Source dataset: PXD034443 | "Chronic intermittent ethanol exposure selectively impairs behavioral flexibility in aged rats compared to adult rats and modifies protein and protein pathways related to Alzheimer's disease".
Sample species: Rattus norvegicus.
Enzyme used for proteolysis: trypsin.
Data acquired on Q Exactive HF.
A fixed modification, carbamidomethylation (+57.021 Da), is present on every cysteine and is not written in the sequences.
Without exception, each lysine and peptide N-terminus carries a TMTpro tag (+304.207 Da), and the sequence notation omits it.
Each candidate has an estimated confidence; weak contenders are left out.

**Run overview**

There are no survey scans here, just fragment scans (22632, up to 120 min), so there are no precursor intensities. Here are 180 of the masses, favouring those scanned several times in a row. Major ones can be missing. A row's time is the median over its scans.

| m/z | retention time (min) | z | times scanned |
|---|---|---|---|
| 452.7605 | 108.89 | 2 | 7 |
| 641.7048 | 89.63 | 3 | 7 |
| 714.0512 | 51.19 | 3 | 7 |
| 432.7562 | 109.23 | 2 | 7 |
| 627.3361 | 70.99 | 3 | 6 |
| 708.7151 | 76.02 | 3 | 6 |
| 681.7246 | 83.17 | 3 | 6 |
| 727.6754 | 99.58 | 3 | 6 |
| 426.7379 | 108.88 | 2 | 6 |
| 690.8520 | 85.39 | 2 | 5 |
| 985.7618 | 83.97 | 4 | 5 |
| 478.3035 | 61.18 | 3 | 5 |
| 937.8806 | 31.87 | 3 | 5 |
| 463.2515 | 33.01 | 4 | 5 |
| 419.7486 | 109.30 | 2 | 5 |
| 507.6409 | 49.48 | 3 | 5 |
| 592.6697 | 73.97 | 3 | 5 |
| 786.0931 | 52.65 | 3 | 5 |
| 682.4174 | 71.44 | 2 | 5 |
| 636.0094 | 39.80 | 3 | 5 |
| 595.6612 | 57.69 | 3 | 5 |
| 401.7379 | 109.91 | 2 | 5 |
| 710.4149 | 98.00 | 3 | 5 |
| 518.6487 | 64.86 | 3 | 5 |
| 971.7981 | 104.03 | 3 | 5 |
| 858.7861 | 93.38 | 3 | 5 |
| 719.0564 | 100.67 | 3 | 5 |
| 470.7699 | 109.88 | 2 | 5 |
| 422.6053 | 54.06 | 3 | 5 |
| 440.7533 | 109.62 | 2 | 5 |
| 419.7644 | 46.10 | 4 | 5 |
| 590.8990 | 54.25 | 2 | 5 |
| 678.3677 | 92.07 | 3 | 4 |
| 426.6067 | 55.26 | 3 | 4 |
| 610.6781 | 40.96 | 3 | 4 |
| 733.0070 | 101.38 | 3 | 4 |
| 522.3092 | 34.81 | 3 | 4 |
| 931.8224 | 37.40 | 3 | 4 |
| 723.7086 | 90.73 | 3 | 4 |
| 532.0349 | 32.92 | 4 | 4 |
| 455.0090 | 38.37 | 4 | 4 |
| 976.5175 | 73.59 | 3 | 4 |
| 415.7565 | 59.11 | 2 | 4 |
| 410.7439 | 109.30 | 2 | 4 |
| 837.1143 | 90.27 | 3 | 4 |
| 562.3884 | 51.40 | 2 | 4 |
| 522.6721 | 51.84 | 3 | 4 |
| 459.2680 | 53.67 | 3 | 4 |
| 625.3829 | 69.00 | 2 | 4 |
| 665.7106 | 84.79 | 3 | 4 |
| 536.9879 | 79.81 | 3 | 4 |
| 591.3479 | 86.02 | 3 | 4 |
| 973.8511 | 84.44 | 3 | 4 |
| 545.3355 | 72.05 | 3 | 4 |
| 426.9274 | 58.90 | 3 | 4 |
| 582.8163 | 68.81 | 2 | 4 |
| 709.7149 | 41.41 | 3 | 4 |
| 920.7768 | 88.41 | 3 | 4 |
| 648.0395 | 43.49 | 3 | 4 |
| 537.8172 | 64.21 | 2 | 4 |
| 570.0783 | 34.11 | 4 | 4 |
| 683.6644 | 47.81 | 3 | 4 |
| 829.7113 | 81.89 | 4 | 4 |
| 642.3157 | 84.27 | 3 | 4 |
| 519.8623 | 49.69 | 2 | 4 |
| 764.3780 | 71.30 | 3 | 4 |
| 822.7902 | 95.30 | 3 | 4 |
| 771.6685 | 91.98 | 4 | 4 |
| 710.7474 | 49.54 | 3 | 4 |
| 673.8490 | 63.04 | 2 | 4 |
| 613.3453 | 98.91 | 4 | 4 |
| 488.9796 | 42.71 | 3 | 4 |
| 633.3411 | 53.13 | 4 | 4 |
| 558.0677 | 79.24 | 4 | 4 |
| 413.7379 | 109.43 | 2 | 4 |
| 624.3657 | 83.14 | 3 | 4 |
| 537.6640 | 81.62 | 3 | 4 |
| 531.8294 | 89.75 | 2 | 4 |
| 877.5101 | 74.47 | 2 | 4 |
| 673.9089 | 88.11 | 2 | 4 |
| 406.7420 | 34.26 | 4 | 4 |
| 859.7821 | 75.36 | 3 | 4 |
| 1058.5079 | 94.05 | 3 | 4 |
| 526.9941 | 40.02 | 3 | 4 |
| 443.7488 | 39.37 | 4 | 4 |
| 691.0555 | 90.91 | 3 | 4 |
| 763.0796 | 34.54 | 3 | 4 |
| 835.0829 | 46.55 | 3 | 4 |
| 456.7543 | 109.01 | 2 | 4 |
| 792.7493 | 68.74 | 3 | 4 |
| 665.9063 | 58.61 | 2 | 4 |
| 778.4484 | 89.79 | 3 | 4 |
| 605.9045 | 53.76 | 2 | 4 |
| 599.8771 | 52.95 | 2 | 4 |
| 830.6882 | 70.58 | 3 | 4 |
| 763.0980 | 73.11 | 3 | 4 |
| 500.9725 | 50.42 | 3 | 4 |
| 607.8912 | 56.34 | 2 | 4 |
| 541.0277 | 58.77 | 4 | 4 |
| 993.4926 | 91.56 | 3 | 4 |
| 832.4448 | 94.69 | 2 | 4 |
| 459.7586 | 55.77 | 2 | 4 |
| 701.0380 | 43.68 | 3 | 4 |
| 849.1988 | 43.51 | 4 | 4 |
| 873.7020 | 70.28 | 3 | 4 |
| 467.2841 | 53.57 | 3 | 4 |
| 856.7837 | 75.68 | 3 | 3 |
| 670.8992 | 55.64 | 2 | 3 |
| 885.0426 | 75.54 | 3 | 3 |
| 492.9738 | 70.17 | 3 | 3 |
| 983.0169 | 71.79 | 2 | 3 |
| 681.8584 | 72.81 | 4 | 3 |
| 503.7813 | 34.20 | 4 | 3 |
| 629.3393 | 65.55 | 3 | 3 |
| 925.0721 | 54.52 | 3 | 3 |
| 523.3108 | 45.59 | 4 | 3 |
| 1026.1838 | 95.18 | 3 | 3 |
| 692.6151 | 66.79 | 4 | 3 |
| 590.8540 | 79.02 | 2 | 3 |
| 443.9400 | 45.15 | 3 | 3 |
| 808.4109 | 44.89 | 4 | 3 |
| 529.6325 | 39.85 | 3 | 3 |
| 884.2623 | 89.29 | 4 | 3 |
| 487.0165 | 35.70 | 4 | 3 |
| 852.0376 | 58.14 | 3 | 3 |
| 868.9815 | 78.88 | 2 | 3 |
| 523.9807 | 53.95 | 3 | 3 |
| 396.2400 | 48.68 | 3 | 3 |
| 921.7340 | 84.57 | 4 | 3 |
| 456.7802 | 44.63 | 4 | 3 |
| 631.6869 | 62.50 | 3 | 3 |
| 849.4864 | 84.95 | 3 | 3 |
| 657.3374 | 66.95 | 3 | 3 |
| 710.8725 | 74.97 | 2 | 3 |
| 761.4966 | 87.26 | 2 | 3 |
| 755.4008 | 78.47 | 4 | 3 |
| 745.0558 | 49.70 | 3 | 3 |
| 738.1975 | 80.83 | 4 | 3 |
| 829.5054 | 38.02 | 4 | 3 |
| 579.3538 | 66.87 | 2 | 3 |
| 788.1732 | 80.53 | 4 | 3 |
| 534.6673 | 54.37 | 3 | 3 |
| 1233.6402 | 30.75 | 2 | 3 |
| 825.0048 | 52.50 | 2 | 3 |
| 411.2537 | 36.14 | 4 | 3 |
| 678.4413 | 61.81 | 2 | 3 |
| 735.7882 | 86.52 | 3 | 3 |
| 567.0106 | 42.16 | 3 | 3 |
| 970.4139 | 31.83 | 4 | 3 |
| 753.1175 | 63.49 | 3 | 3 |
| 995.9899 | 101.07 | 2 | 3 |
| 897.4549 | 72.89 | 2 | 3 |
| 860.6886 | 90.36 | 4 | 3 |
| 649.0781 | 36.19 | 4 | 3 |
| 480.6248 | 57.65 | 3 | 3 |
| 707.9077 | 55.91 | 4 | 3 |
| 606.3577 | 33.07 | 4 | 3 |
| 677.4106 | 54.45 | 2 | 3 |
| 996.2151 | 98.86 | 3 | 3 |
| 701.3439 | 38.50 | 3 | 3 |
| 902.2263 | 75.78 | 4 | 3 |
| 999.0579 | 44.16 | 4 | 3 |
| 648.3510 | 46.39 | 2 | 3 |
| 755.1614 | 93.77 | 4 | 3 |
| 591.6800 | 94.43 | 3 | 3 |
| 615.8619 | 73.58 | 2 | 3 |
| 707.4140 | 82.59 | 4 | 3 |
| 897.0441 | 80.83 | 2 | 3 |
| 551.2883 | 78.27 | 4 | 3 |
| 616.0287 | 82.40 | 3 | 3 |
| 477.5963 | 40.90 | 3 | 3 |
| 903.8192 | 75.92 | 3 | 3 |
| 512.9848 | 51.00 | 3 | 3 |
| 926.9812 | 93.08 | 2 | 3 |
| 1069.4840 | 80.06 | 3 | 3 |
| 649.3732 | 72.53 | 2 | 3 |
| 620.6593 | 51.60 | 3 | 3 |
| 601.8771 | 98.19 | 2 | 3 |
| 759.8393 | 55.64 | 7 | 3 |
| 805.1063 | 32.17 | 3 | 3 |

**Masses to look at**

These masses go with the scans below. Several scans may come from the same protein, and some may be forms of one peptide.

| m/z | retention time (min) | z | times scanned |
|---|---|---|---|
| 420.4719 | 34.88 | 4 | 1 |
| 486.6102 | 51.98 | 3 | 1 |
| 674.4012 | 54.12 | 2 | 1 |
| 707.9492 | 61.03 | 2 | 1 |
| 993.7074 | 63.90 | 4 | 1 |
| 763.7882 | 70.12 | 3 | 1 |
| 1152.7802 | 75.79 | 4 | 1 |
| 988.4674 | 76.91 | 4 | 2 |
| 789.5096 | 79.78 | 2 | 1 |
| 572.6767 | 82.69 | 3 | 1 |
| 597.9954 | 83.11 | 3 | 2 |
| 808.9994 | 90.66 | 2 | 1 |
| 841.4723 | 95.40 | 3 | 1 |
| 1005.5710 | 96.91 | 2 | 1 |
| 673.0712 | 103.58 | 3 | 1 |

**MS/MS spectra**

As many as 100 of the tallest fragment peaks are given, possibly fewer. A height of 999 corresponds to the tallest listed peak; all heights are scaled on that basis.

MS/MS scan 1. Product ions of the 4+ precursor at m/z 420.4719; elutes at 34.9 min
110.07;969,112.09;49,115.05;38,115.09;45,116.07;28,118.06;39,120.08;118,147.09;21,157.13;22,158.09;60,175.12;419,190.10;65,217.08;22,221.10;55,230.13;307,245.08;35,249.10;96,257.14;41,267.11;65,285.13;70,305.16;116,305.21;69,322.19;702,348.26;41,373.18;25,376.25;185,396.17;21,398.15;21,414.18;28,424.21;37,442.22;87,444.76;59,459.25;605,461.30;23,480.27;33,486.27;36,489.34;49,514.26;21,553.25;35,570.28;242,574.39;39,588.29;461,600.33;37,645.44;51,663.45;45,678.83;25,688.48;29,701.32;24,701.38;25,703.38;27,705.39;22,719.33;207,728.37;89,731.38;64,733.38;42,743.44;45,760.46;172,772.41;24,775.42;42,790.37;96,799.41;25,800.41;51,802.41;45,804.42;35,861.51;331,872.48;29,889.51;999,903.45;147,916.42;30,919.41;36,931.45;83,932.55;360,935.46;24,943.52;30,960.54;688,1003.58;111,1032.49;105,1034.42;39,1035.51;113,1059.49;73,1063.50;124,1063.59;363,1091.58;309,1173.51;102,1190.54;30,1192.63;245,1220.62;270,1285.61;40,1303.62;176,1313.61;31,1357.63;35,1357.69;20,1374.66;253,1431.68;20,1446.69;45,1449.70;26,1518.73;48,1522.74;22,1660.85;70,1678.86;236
Likeliest peptide: AIRDEAMEHFR (prob. 99%)
Marked peaks: 110.07 (immonium H) | 112.09 (immonium R-NH3) | 120.08 (immonium F) | 158.09 (y1-NH3) | 175.12 (y1) | 217.08 (int DE-CO) | 230.13 (y3^2) | 245.08 (int DE) | 249.10 (int EH-H2O) | 257.14 (int HF-CO) | 267.11 (int EH) | 285.13 (int HF) | 305.16 (y2-NH3) | 305.21 (tag ion) | 322.19 (y2) | 348.26 (a1) | 376.25 (b1) | 396.17 (int EHF-H2O) | 398.15 (int MEH) | 414.18 (int EHF) | 442.22 (y3-NH3) | 459.25 (y3) | 489.34 (b2) | 514.26 (int IRDE) | 570.28 (y4-H2O) | 588.29 (y4) | 645.44 (b3) | 701.32 (y5-H2O) | 719.33 (y5) | 743.44 (b4-NH3) | 760.46 (b4) | 790.37 (y6) | 861.51 (a5) | 872.48 (b5-NH3) | 889.51 (b5) | 919.41 (y7) | 932.55 (a6) | 943.52 (b6-NH3) | 960.54 (b6) | 1063.59 (a7) | 1091.58 (b7) | 1173.51 (y9-NH3) | 1190.54 (y9) | 1192.63 (a8) | 1220.62 (b8) | 1285.61 (y10-H2O) | 1303.62 (y10) | 1357.69 (b9) | 1678.86 (precursor)

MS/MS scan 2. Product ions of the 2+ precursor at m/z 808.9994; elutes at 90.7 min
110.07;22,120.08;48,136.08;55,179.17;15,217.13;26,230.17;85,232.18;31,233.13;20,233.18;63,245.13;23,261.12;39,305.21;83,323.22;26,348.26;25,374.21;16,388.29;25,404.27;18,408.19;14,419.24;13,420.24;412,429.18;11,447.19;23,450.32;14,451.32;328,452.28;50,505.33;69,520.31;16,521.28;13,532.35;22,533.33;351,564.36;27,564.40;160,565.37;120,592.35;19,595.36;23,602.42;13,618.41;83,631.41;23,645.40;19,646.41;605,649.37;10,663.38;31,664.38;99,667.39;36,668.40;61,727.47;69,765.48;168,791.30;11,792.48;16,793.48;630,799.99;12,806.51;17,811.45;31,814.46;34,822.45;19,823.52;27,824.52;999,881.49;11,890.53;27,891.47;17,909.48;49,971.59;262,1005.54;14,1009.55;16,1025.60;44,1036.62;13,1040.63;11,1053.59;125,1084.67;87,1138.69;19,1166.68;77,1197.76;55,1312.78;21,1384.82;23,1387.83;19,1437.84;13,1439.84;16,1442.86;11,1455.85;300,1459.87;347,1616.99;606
Likeliest peptide: DILFPYIK (prob. 99%)
Marked peaks: 120.08 (immonium F) | 136.08 (immonium Y) | 217.13 (int FP-CO) | 233.13 (int PY-CO) | 245.13 (int FP) | 261.12 (int PY) | 305.21 (tag ion) | 374.21 (int PYI) | 408.19 (int FPY) | 420.24 (b1) | 451.32 (y1) | 505.33 (a2) | 521.28 (int LFPY) | 533.33 (b2) | 564.40 (y2) | 618.41 (a3) | 646.41 (b3) | 727.47 (y3) | 765.48 (a4) | 793.48 (b4) | 799.99 (precursor-H2O^2) | 806.51 (y4-H2O) | 824.52 (y4) | 890.53 (b5) | 971.59 (y5) | 1025.60 (a6) | 1053.59 (b6) | 1084.67 (y6) | 1138.69 (a7) | 1166.68 (b7) | 1197.76 (y7) | 1616.99 (precursor)

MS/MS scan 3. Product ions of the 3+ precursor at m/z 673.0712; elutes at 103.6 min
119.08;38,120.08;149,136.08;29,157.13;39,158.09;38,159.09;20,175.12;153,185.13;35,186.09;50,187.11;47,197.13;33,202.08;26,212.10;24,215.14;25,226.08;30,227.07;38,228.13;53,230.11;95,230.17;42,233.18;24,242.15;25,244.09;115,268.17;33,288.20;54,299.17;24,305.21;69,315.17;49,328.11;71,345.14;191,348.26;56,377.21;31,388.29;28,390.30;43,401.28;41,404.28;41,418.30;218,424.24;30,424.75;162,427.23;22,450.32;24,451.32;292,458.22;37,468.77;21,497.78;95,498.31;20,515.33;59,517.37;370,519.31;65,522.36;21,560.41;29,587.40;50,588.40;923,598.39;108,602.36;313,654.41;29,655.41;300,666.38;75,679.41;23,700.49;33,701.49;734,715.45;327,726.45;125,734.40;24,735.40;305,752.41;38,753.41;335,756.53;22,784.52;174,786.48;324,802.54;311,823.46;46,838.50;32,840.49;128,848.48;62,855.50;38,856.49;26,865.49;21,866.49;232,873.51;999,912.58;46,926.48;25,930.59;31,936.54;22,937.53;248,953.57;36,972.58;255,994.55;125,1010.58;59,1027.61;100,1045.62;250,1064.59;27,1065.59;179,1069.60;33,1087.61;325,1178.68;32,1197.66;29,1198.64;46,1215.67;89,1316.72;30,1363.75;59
Likeliest peptide: LVALTQDVSAISNLIR (prob. 99%)
Marked peaks: 157.13 (int AL-CO) | 158.09 (y1-NH3) | 175.12 (y1) | 185.13 (int AL) | 187.11 (int VS) | 197.13 (int LT-H2O) | 202.08 (int SN) | 212.10 (int TQ-H2O) | 215.14 (int LT) | 228.13 (int NL) | 230.11 (int TQ) | 244.09 (int QD) | 288.20 (y2) | 305.21 (tag ion) | 315.17 (int ISN) | 345.14 (int TQD) | 390.30 (a1) | 418.30 (b1) | 458.22 (int LTQD) | 498.31 (y4-NH3) | 515.33 (y4) | 517.37 (b2) | 560.41 (a3) | 588.40 (b3) | 602.36 (y5) | 701.49 (b4) | 715.45 (y6) | 784.52 (b5-H2O) | 786.48 (y7) | 802.54 (b5) | 855.50 (y8-H2O) | 856.49 (y8-NH3) | 873.51 (y8) | 912.58 (b6-H2O) | 930.59 (b6) | 972.58 (y9) | 1027.61 (b7-H2O) | 1045.62 (b7) | 1069.60 (y10-H2O) | 1087.61 (y10) | 1197.66 (y11-H2O) | 1198.64 (y11-NH3) | 1215.67 (y11) | 1316.72 (y12)

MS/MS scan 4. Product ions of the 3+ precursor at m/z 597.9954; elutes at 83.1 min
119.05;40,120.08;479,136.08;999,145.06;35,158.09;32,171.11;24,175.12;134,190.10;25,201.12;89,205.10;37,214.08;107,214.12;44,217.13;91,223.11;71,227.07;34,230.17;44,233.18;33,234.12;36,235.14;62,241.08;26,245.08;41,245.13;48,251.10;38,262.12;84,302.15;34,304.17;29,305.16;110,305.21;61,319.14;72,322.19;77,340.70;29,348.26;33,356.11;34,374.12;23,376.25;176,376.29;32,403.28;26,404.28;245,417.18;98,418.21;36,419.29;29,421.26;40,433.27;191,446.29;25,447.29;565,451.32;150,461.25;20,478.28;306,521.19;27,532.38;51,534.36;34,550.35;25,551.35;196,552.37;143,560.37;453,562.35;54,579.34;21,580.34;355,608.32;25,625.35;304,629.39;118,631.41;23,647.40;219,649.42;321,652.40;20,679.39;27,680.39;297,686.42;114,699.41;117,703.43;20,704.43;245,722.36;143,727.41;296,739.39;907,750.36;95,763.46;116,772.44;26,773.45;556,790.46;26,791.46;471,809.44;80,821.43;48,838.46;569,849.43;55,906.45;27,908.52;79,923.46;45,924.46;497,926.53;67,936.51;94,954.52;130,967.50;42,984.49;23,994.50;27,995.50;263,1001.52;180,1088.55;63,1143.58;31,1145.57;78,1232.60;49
Likeliest peptide: AALSGSYVNFGVFR (prob. 99%)
Marked peaks: 120.08 (immonium F) | 136.08 (immonium Y) | 145.06 (int SG) | 158.09 (y1-NH3) | 175.12 (y1) | 201.12 (int LS) | 205.10 (int FG) | 214.12 (int VN) | 223.11 (int SY-CO) | 234.12 (int NF-CO) | 251.10 (int SY) | 262.12 (int NF) | 304.17 (int FGV) | 305.16 (y2-NH3) | 305.21 (tag ion) | 319.14 (int NFG) | 322.19 (y2) | 348.26 (a1) | 376.25 (b1) | 418.21 (int VNFG) | 419.29 (a2) | 421.26 (y3) | 447.29 (b2) | 461.25 (y4-NH3) | 478.28 (y4) | 532.38 (a3) | 560.37 (b3) | 608.32 (y5-NH3) | 625.35 (y5) | 629.39 (b4-H2O) | 647.40 (b4) | 686.42 (b5-H2O) | 704.43 (b5) | 722.36 (y6-NH3) | 739.39 (y6) | 763.46 (a6) | 773.45 (b6-H2O) | 791.46 (b6) | 821.43 (y7-NH3) | 838.46 (y7) | 926.53 (a7) | 936.51 (b7-H2O) | 954.52 (b7) | 984.49 (y8-NH3) | 1001.52 (y8) | 1088.55 (y9) | 1145.57 (y10) | 1232.60 (y11)

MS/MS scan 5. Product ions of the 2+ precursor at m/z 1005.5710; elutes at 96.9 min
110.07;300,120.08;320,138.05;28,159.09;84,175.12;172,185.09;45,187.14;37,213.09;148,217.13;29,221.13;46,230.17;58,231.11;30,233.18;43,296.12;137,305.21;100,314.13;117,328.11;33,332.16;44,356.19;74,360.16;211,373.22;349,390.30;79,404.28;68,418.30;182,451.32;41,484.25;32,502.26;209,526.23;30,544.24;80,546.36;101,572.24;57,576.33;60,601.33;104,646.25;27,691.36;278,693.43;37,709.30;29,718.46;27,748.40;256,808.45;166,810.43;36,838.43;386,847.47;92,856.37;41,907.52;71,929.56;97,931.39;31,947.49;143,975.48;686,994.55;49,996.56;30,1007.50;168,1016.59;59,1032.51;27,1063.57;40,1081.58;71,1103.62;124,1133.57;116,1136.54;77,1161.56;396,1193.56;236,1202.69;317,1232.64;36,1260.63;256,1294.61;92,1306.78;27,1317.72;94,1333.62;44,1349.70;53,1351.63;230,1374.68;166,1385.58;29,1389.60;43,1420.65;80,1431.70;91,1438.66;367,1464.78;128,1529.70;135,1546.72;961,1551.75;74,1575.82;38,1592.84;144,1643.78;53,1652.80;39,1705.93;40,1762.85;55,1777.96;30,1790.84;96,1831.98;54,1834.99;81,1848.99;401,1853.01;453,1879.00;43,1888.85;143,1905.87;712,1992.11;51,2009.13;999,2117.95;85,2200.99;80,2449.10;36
Likeliest peptide: LQFDVSSPNGILLFR (prob. 99%)
Marked peaks: 120.08 (immonium F) | 175.12 (y1) | 305.21 (tag ion) | 390.30 (a1) | 418.30 (b1) | 546.36 (b2) | 693.43 (b3) | 718.46 (y6) | 808.45 (b4) | 907.52 (b5) | 929.56 (y8) | 994.55 (b6) | 996.56 (precursor-H2O^2) | 1016.59 (y9) | 1063.57 (b7-H2O) | 1081.58 (b7) | 1103.62 (y10) | 1202.69 (y11) | 1317.72 (y12) | 1349.70 (b10) | 1464.78 (y13) | 1575.82 (y14-NH3) | 1592.84 (y14)
Apparently also in the isolation window: VGDDFHWVNGDPFDPDTFTISGTGECVFVEPTR, 4+, precursor 1005.22. Ions: 373.22 (y3) | 502.26 (y4) | 576.33 (b3) | 601.33 (y5) | 691.36 (b4) | 748.40 (y6) | 838.43 (b5) | 847.47 (y7) | 975.48 (b6) | 1007.50 (y8) | 1136.54 (y9) | 1161.56 (b7) | 1193.56 (y10) | 1260.63 (b8) | 1294.61 (y11) | 1351.63 (y12) | 1374.68 (b9) | 1431.70 (b10) | 1438.66 (y13) | 1546.72 (b11) | 1551.75 (y14) | 1643.78 (b12) | 1652.80 (y15) | 1790.84 (b13) | 1905.87 (b14) | 2117.95 (b16)

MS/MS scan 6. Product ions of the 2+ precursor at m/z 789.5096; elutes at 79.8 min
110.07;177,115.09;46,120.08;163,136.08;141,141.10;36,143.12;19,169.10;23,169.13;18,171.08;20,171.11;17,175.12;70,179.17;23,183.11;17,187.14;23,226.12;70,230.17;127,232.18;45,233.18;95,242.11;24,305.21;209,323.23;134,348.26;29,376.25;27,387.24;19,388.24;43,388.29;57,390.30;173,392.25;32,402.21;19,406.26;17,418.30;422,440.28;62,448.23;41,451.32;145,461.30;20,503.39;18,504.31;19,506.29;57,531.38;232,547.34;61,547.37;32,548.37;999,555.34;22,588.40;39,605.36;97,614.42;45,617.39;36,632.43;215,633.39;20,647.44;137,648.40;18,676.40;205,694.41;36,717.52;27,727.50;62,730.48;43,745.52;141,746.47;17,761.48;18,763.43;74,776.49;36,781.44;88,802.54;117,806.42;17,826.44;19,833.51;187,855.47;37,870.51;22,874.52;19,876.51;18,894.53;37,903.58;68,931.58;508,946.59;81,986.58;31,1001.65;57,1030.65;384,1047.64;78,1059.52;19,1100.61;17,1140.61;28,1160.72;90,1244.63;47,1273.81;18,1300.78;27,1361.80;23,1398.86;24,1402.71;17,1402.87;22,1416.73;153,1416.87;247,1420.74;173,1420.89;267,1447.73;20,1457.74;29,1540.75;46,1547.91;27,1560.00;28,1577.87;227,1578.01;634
Likeliest peptide: ILTLGEVPK (prob. 99%)
Marked peaks: 143.12 (int LG-CO) | 171.11 (int LG) | 305.21 (tag ion) | 390.30 (a1) | 418.30 (b1) | 451.32 (y1) | 503.39 (a2) | 531.38 (b2) | 548.37 (y2) | 614.42 (b3-H2O) | 632.43 (b3) | 647.44 (y3) | 717.52 (a4) | 727.50 (b4-H2O) | 745.52 (b4) | 776.49 (y4) | 802.54 (b5) | 833.51 (y5) | 903.58 (a6) | 931.58 (b6) | 946.59 (y6) | 1030.65 (b7) | 1047.64 (y7) | 1160.72 (y8) | 1578.01 (precursor)

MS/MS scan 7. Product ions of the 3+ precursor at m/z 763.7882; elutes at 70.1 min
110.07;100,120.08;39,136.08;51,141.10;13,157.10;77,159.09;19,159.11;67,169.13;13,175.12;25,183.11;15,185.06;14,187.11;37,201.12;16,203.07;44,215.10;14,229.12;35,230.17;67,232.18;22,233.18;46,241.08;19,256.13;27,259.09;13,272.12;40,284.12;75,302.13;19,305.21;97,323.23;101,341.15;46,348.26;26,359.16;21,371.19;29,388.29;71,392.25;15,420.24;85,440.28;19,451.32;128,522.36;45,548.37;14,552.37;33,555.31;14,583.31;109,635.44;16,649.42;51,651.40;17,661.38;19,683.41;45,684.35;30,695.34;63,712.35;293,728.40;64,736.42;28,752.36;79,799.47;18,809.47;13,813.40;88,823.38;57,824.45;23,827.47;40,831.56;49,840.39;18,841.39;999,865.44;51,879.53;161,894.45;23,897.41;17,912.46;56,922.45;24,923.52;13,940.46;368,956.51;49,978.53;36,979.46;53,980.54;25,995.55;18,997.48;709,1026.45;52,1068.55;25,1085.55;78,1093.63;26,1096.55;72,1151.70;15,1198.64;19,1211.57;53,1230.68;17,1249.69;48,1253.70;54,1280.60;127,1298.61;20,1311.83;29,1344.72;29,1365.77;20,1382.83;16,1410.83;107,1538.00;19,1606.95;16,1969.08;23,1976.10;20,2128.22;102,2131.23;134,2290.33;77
Likeliest peptide: SNMDILKPVMTK (prob. 90%)
Marked peaks: 305.21 (tag ion) | 392.25 (b1) | 451.32 (y1) | 552.37 (y2) | 683.41 (y3) | 752.36 (b4) | 865.44 (b5) | 879.53 (y5) | 978.53 (b6) | 1311.83 (y6) | 1382.83 (a7) | 1410.83 (b7) | 1538.00 (y8) | 1606.95 (b9)

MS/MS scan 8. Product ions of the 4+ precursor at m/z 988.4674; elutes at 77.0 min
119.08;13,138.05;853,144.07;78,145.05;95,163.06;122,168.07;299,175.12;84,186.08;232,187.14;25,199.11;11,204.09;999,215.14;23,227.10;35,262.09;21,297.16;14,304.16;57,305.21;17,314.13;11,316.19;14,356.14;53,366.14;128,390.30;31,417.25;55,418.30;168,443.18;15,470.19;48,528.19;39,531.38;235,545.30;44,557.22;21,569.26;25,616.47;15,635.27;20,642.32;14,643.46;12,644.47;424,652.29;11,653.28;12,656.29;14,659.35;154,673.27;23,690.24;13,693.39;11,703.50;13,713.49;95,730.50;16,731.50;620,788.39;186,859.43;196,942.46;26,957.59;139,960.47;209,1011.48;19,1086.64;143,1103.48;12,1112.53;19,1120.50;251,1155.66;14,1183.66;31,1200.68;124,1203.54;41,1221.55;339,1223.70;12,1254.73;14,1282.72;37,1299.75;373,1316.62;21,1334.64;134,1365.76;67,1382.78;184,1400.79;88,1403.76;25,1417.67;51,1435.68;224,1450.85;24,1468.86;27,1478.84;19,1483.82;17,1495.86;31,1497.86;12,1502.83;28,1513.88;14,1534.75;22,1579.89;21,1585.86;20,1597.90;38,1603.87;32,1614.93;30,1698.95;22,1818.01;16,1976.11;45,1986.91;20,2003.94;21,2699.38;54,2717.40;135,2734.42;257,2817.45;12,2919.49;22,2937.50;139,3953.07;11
Likeliest peptide: IIISPEEN(HexNAc2Hex5)VTLTCTAENQLER (prob. 90%)
Marked peaks: 138.05 (HexNAc fragment oxonium) | 144.07 (HexNAc fragment oxonium) | 168.07 (HexNAc-2H2O oxonium) | 175.12 (y1) | 186.08 (HexNAc-H2O oxonium) | 187.14 (int TL-CO) | 199.11 (int PE-CO) | 204.09 (HexNAc oxonium) | 215.14 (int TL) | 227.10 (int PE) | 262.09 (int TC) | 304.16 (y2) | 305.21 (tag ion) | 314.13 (int SPE) | 316.19 (int TLT) | 356.14 (int PEE) | 366.14 (HexHexNAc oxonium) | 390.30 (a1) | 417.25 (y3) | 418.30 (b1) | 443.18 (int SPEE) | 470.19 (int PEEN) | 528.19 (Hex2HexNAc oxonium) | 531.38 (b2) | 545.30 (y4) | 569.26 (int PEENV) | 616.47 (a3) | 642.32 (y5-NH3) | 644.47 (b3) | 659.35 (y5) | 703.50 (a4) | 713.49 (b4-H2O) | 731.50 (b4) | 788.39 (y6) | 859.43 (y7) | 942.46 (y8-H2O) | 957.59 (b6) | 960.47 (y8) | 1086.64 (b7) | 1103.48 (y9-NH3) | 1120.50 (y9) | 1183.66 (b8-NH3) | 1200.68 (b8) | 1203.54 (y10-H2O) | 1221.55 (y10) | 1282.72 (b9-NH3) | 1299.75 (b9) | 1316.62 (y11-H2O) | 1334.64 (y11) | 1382.78 (b10-H2O) | 1400.79 (b10) | 1417.67 (y12-H2O) | 1435.68 (y12) | 1495.86 (b11-H2O) | 1513.88 (b11) | 1534.75 (y13) | 1597.90 (b12-NH3) | 1614.93 (b12) | 1986.91 (y17-NH3) | 2003.94 (y17) | 2734.42 (Y0) | 2937.50 (Y1)

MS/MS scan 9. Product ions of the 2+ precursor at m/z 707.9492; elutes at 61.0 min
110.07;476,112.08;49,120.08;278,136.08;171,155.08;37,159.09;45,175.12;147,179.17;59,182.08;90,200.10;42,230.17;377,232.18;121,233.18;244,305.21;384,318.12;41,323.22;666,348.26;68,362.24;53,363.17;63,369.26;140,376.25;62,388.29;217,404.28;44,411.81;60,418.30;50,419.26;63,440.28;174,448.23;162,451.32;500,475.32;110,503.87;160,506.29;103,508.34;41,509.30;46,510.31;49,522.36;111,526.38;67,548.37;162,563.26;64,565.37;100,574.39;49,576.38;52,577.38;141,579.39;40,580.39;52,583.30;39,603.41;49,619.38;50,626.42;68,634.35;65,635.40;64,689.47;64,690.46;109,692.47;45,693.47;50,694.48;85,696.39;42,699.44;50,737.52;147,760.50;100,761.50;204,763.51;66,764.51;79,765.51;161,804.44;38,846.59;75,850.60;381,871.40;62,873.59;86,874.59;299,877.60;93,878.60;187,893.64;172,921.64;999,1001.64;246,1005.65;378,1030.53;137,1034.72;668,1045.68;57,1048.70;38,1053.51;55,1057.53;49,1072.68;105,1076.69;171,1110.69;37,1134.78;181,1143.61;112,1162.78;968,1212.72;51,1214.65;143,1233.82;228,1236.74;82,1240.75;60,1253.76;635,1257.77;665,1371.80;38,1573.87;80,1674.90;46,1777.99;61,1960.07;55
Likeliest peptide: KLAIQAY (prob. 95%)
Marked peaks: 136.08 (immonium Y) | 182.08 (y1) | 305.21 (tag ion) | 363.17 (y3-H2O) | 699.44 (precursor-NH3^2) | 737.52 (b1) | 850.60 (b2) | 893.64 (a3) | 921.64 (b3) | 1034.72 (b4) | 1134.78 (a5) | 1162.78 (b5) | 1233.82 (b6)

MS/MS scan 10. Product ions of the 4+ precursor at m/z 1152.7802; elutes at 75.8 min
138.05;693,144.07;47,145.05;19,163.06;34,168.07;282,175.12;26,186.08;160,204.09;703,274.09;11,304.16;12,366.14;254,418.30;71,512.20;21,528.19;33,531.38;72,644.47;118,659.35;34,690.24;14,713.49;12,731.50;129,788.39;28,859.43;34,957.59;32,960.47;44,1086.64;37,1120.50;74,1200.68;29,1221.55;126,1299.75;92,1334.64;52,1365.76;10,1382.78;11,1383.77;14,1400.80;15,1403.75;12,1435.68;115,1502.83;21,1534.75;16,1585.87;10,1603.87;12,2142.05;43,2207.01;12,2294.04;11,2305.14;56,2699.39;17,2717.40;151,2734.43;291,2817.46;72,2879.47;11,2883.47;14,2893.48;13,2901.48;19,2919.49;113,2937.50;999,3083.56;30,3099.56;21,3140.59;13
Likeliest peptide: IIISPEENVTLTCTAENQLER, glycosylated (about 1874 Da of glycan, composition uncertain) (prob. 90%)
Marked peaks: 138.05 (HexNAc fragment oxonium) | 144.07 (HexNAc fragment oxonium) | 168.07 (HexNAc-2H2O oxonium) | 175.12 (y1) | 186.08 (HexNAc-H2O oxonium) | 204.09 (HexNAc oxonium) | 304.16 (y2) | 366.14 (HexHexNAc oxonium) | 418.30 (b1) | 512.20 (HexHexNAcFuc oxonium) | 528.19 (Hex2HexNAc oxonium) | 531.38 (b2) | 644.47 (b3) | 659.35 (y5) | 713.49 (b4-H2O) | 731.50 (b4) | 788.39 (y6) | 859.43 (y7) | 957.59 (b6) | 960.47 (y8) | 1086.64 (b7) | 1120.50 (y9) | 1200.68 (b8) | 1221.55 (y10) | 1299.75 (b9) | 1334.64 (y11) | 1382.78 (b10-H2O) | 1383.77 (b10-NH3) | 1400.80 (b10) | 1435.68 (y12) | 1534.75 (y13) | 2734.43 (Y0) | 2937.50 (Y1) | 3083.56 (Y1+Fuc) | 3140.59 (Y2)

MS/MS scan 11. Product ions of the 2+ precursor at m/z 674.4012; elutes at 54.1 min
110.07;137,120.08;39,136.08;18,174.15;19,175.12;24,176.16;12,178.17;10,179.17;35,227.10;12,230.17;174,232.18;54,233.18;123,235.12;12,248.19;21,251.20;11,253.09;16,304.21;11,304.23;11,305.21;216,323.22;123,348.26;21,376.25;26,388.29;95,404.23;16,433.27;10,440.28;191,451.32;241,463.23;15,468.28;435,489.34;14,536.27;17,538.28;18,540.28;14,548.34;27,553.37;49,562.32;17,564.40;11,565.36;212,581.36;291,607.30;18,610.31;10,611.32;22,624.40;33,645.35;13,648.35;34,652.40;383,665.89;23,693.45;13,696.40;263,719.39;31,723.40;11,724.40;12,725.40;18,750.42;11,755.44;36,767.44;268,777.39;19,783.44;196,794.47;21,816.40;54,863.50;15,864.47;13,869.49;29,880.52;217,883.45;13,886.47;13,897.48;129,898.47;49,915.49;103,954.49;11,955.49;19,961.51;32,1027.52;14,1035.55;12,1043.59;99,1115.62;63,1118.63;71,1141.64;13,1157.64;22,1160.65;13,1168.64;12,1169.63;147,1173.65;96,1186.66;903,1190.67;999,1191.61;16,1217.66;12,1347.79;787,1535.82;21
Likeliest peptide: FLSGGMK (prob. 45%); something else (prob. 55%)
Marked peaks: 120.08 (immonium F) | 305.21 (tag ion) | 451.32 (y1) | 565.36 (b2) | 624.40 (a3) | 652.40 (b3) | 665.89 (precursor-NH3^2) | 696.40 (y4) | 783.44 (y5) | 869.49 (a6) | 897.48 (b6) | 1347.79 (precursor)

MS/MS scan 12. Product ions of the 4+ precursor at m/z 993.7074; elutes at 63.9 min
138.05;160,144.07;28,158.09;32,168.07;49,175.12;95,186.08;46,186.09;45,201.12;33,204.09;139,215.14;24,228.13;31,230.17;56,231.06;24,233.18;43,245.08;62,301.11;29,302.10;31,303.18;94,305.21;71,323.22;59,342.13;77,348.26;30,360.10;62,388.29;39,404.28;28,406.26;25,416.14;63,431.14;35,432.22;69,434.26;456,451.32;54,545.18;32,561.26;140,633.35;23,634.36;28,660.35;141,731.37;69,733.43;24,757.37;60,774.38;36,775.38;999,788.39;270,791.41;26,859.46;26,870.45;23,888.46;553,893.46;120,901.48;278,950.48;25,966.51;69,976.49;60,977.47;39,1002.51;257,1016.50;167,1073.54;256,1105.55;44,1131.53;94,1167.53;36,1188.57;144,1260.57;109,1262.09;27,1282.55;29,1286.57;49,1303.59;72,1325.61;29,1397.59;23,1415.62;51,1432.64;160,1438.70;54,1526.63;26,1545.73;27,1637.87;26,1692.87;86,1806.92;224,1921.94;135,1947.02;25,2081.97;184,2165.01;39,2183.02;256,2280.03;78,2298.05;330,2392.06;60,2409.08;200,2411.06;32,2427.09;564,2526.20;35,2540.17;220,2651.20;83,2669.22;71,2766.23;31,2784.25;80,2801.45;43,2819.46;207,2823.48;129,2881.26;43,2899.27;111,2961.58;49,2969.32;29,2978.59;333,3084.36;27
Likeliest peptide: EPEDINADDEIEDTCDNKEDDLGAVEEQR (prob. 99%)
Marked peaks: 158.09 (y1-NH3) | 175.12 (y1) | 186.09 (int NA) | 228.13 (int IN) | 231.06 (int DD) | 245.08 (int ED) | 301.11 (int NAD) | 302.10 (int ADD) | 303.18 (y2) | 305.21 (tag ion) | 342.13 (int PED) | 360.10 (int DDE) | 406.26 (a1) | 416.14 (int NADD) | 431.14 (int ADDE) | 432.22 (y3) | 434.26 (b1) | 561.26 (y4) | 660.35 (b3) | 731.37 (y6) | 757.37 (b4-H2O) | 775.38 (b4) | 788.39 (y7) | 870.45 (b5-H2O) | 888.46 (b5) | 901.48 (y8) | 1002.51 (b6) | 1016.50 (y9) | 1073.54 (b7) | 1131.53 (y10) | 1188.57 (b8) | 1260.57 (y11) | 1262.09 (y19-NH3^2) | 1286.57 (b9-NH3) | 1303.59 (b9) | 1415.62 (b10-NH3) | 1432.64 (b10) | 1545.73 (b11) | 1692.87 (y12) | 1806.92 (y13) | 1921.94 (y14) | 2081.97 (y15) | 2165.01 (y16-H2O) | 2183.02 (y16) | 2280.03 (y17-H2O) | 2298.05 (y17) | 2409.08 (y18-H2O) | 2427.09 (y18) | 2540.17 (y19) | 2651.20 (y20-H2O) | 2669.22 (y20) | 2766.23 (y21-H2O) | 2784.25 (y21) | 2881.26 (y22-H2O) | 2899.27 (y22) | 3084.36 (y24)

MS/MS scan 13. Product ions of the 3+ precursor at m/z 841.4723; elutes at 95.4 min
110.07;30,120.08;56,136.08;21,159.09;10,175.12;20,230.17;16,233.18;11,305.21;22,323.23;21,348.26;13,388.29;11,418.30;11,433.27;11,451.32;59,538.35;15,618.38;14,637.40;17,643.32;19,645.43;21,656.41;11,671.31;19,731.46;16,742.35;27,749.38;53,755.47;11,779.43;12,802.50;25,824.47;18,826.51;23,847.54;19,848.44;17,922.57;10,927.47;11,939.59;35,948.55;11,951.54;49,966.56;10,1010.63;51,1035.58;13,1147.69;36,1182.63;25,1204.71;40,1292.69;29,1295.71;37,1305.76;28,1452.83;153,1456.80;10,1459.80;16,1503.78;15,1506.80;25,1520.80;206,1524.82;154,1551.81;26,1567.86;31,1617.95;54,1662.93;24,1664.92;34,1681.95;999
Likeliest peptide: NLISSFSELYLPSTQSK (prob. 90%)
Marked peaks: 120.08 (immonium F) | 136.08 (immonium Y) | 305.21 (tag ion) | 451.32 (y1) | 538.35 (y2) | 645.43 (b3) | 948.55 (b6-H2O) | 951.54 (y6) | 966.56 (b6) | 1035.58 (b7-H2O) | 1182.63 (b8) | 1295.71 (b9)

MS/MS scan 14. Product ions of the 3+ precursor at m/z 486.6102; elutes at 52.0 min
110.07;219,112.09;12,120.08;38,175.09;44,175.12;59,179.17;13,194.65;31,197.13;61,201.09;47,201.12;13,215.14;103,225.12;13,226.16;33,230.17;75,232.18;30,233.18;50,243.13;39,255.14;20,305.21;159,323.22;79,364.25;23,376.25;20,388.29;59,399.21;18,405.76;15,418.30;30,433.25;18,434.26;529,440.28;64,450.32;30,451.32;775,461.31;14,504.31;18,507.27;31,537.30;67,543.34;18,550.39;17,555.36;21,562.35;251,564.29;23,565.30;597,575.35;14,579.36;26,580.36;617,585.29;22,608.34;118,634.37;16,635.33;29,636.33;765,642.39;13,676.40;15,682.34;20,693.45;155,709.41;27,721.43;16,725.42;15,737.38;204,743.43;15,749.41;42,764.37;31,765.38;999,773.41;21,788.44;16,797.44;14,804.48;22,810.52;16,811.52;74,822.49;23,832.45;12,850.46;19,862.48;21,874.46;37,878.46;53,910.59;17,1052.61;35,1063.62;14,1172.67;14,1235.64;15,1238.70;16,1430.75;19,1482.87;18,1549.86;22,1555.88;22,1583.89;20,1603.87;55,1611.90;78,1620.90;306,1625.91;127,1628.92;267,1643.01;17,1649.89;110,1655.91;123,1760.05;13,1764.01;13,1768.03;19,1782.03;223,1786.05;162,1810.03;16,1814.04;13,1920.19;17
Likeliest peptide: EMAELEK (prob. 98%)
Marked peaks: 201.09 (int AE) | 215.14 (int EL-CO) | 225.12 (int EL-H2O) | 226.16 (y1^2) | 243.13 (int EL) | 305.21 (tag ion) | 434.26 (b1) | 451.32 (y1) | 537.30 (a2) | 562.35 (y2-H2O) | 565.30 (b2) | 580.36 (y2) | 608.34 (a3) | 636.33 (b3) | 693.45 (y3) | 737.38 (a4) | 765.38 (b4) | 804.48 (y4-H2O) | 822.49 (y4) | 850.46 (a5) | 878.46 (b5)

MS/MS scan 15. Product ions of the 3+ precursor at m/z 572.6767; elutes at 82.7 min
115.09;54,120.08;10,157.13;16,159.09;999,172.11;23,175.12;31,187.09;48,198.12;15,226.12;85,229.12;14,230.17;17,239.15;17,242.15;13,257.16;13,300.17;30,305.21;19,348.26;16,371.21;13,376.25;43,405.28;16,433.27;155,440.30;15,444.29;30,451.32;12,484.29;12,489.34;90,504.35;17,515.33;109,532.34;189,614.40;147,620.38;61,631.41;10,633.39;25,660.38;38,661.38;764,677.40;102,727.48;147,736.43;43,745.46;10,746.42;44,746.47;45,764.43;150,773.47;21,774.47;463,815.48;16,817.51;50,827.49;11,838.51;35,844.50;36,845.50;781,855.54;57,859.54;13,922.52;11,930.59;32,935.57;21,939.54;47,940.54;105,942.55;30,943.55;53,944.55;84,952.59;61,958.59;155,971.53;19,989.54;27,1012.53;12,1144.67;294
Likeliest peptide: ALMGSPQLVAAVVR (prob. 99%)
Marked peaks: 175.12 (y1) | 257.16 (y2-NH3) | 305.21 (tag ion) | 348.26 (a1) | 376.25 (b1) | 444.29 (y4) | 489.34 (b2) | 515.33 (y5) | 614.40 (y6) | 620.38 (b3) | 677.40 (b4) | 727.48 (y7) | 736.43 (a5) | 746.42 (b5-H2O) | 764.43 (b5) | 838.51 (y8-NH3) | 855.54 (y8) | 935.57 (y9-NH3) | 952.59 (y9) | 971.53 (b7-H2O) | 989.54 (b7)

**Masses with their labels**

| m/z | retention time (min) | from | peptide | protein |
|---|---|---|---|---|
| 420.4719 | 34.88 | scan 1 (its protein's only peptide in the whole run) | AIRDEAMEHFR | Ndufaf1 (rests on one peptide) |
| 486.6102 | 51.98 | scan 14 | EMAELEK | Commd5 |
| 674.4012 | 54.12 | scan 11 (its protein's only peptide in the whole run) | FLSGGMK (only a guess) | Abca3, if the peptide is right (rests on one peptide) |
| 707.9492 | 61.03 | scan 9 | KLAIQAY | Srr |
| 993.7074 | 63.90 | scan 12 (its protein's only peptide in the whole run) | EPEDINADDEIEDTCDNKEDDLGAVEEQR | Osbpl11 (rests on one peptide) |
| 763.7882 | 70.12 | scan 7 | SNMDILKPVMTK | Abca1 |
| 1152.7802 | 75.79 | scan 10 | IIISPEENVTLTCTAENQLER carrying about 1874 Da of N-glycan of unsettled composition | Alcam |
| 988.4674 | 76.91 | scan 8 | IIISPEEN(HexNAc2Hex5)VTLTCTAENQLER | Alcam |
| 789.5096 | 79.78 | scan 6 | ILTLGEVPK | Xpo7 |
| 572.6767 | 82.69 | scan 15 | ALMGSPQLVAAVVR | Jup |
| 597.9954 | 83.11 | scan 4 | AALSGSYVNFGVFR | Xpo7 |
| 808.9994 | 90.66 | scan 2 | DILFPYIK | Enoph1 |
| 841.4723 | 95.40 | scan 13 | NLISSFSELYLPSTQSK | Enoph1 |
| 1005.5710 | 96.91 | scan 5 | LQFDVSSPNGILLFR | Xpo7 |
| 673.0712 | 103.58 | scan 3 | LVALTQDVSAISNLIR | Abca1 |

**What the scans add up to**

- Scans 2 and 13: 2 peptides of Enolase-phosphatase E1 (Enoph1, Q5PPH0). These scans cover residues 29-36 and 244-260 of its 261 residues.
- Scans 3 and 7: 2 peptides of P-type phospholipid transporter (Abca1, A0A8I5ZLK5). These scans cover residues 231-242 and 1175-1190 of its 2263 residues.
- Scans 4, 5 and 6: 3 peptides of Exportin 7 (Xpo7, A0A0G2JWA3). These scans cover residues 787-801, 814-822 and 842-855 of its 1088 residues.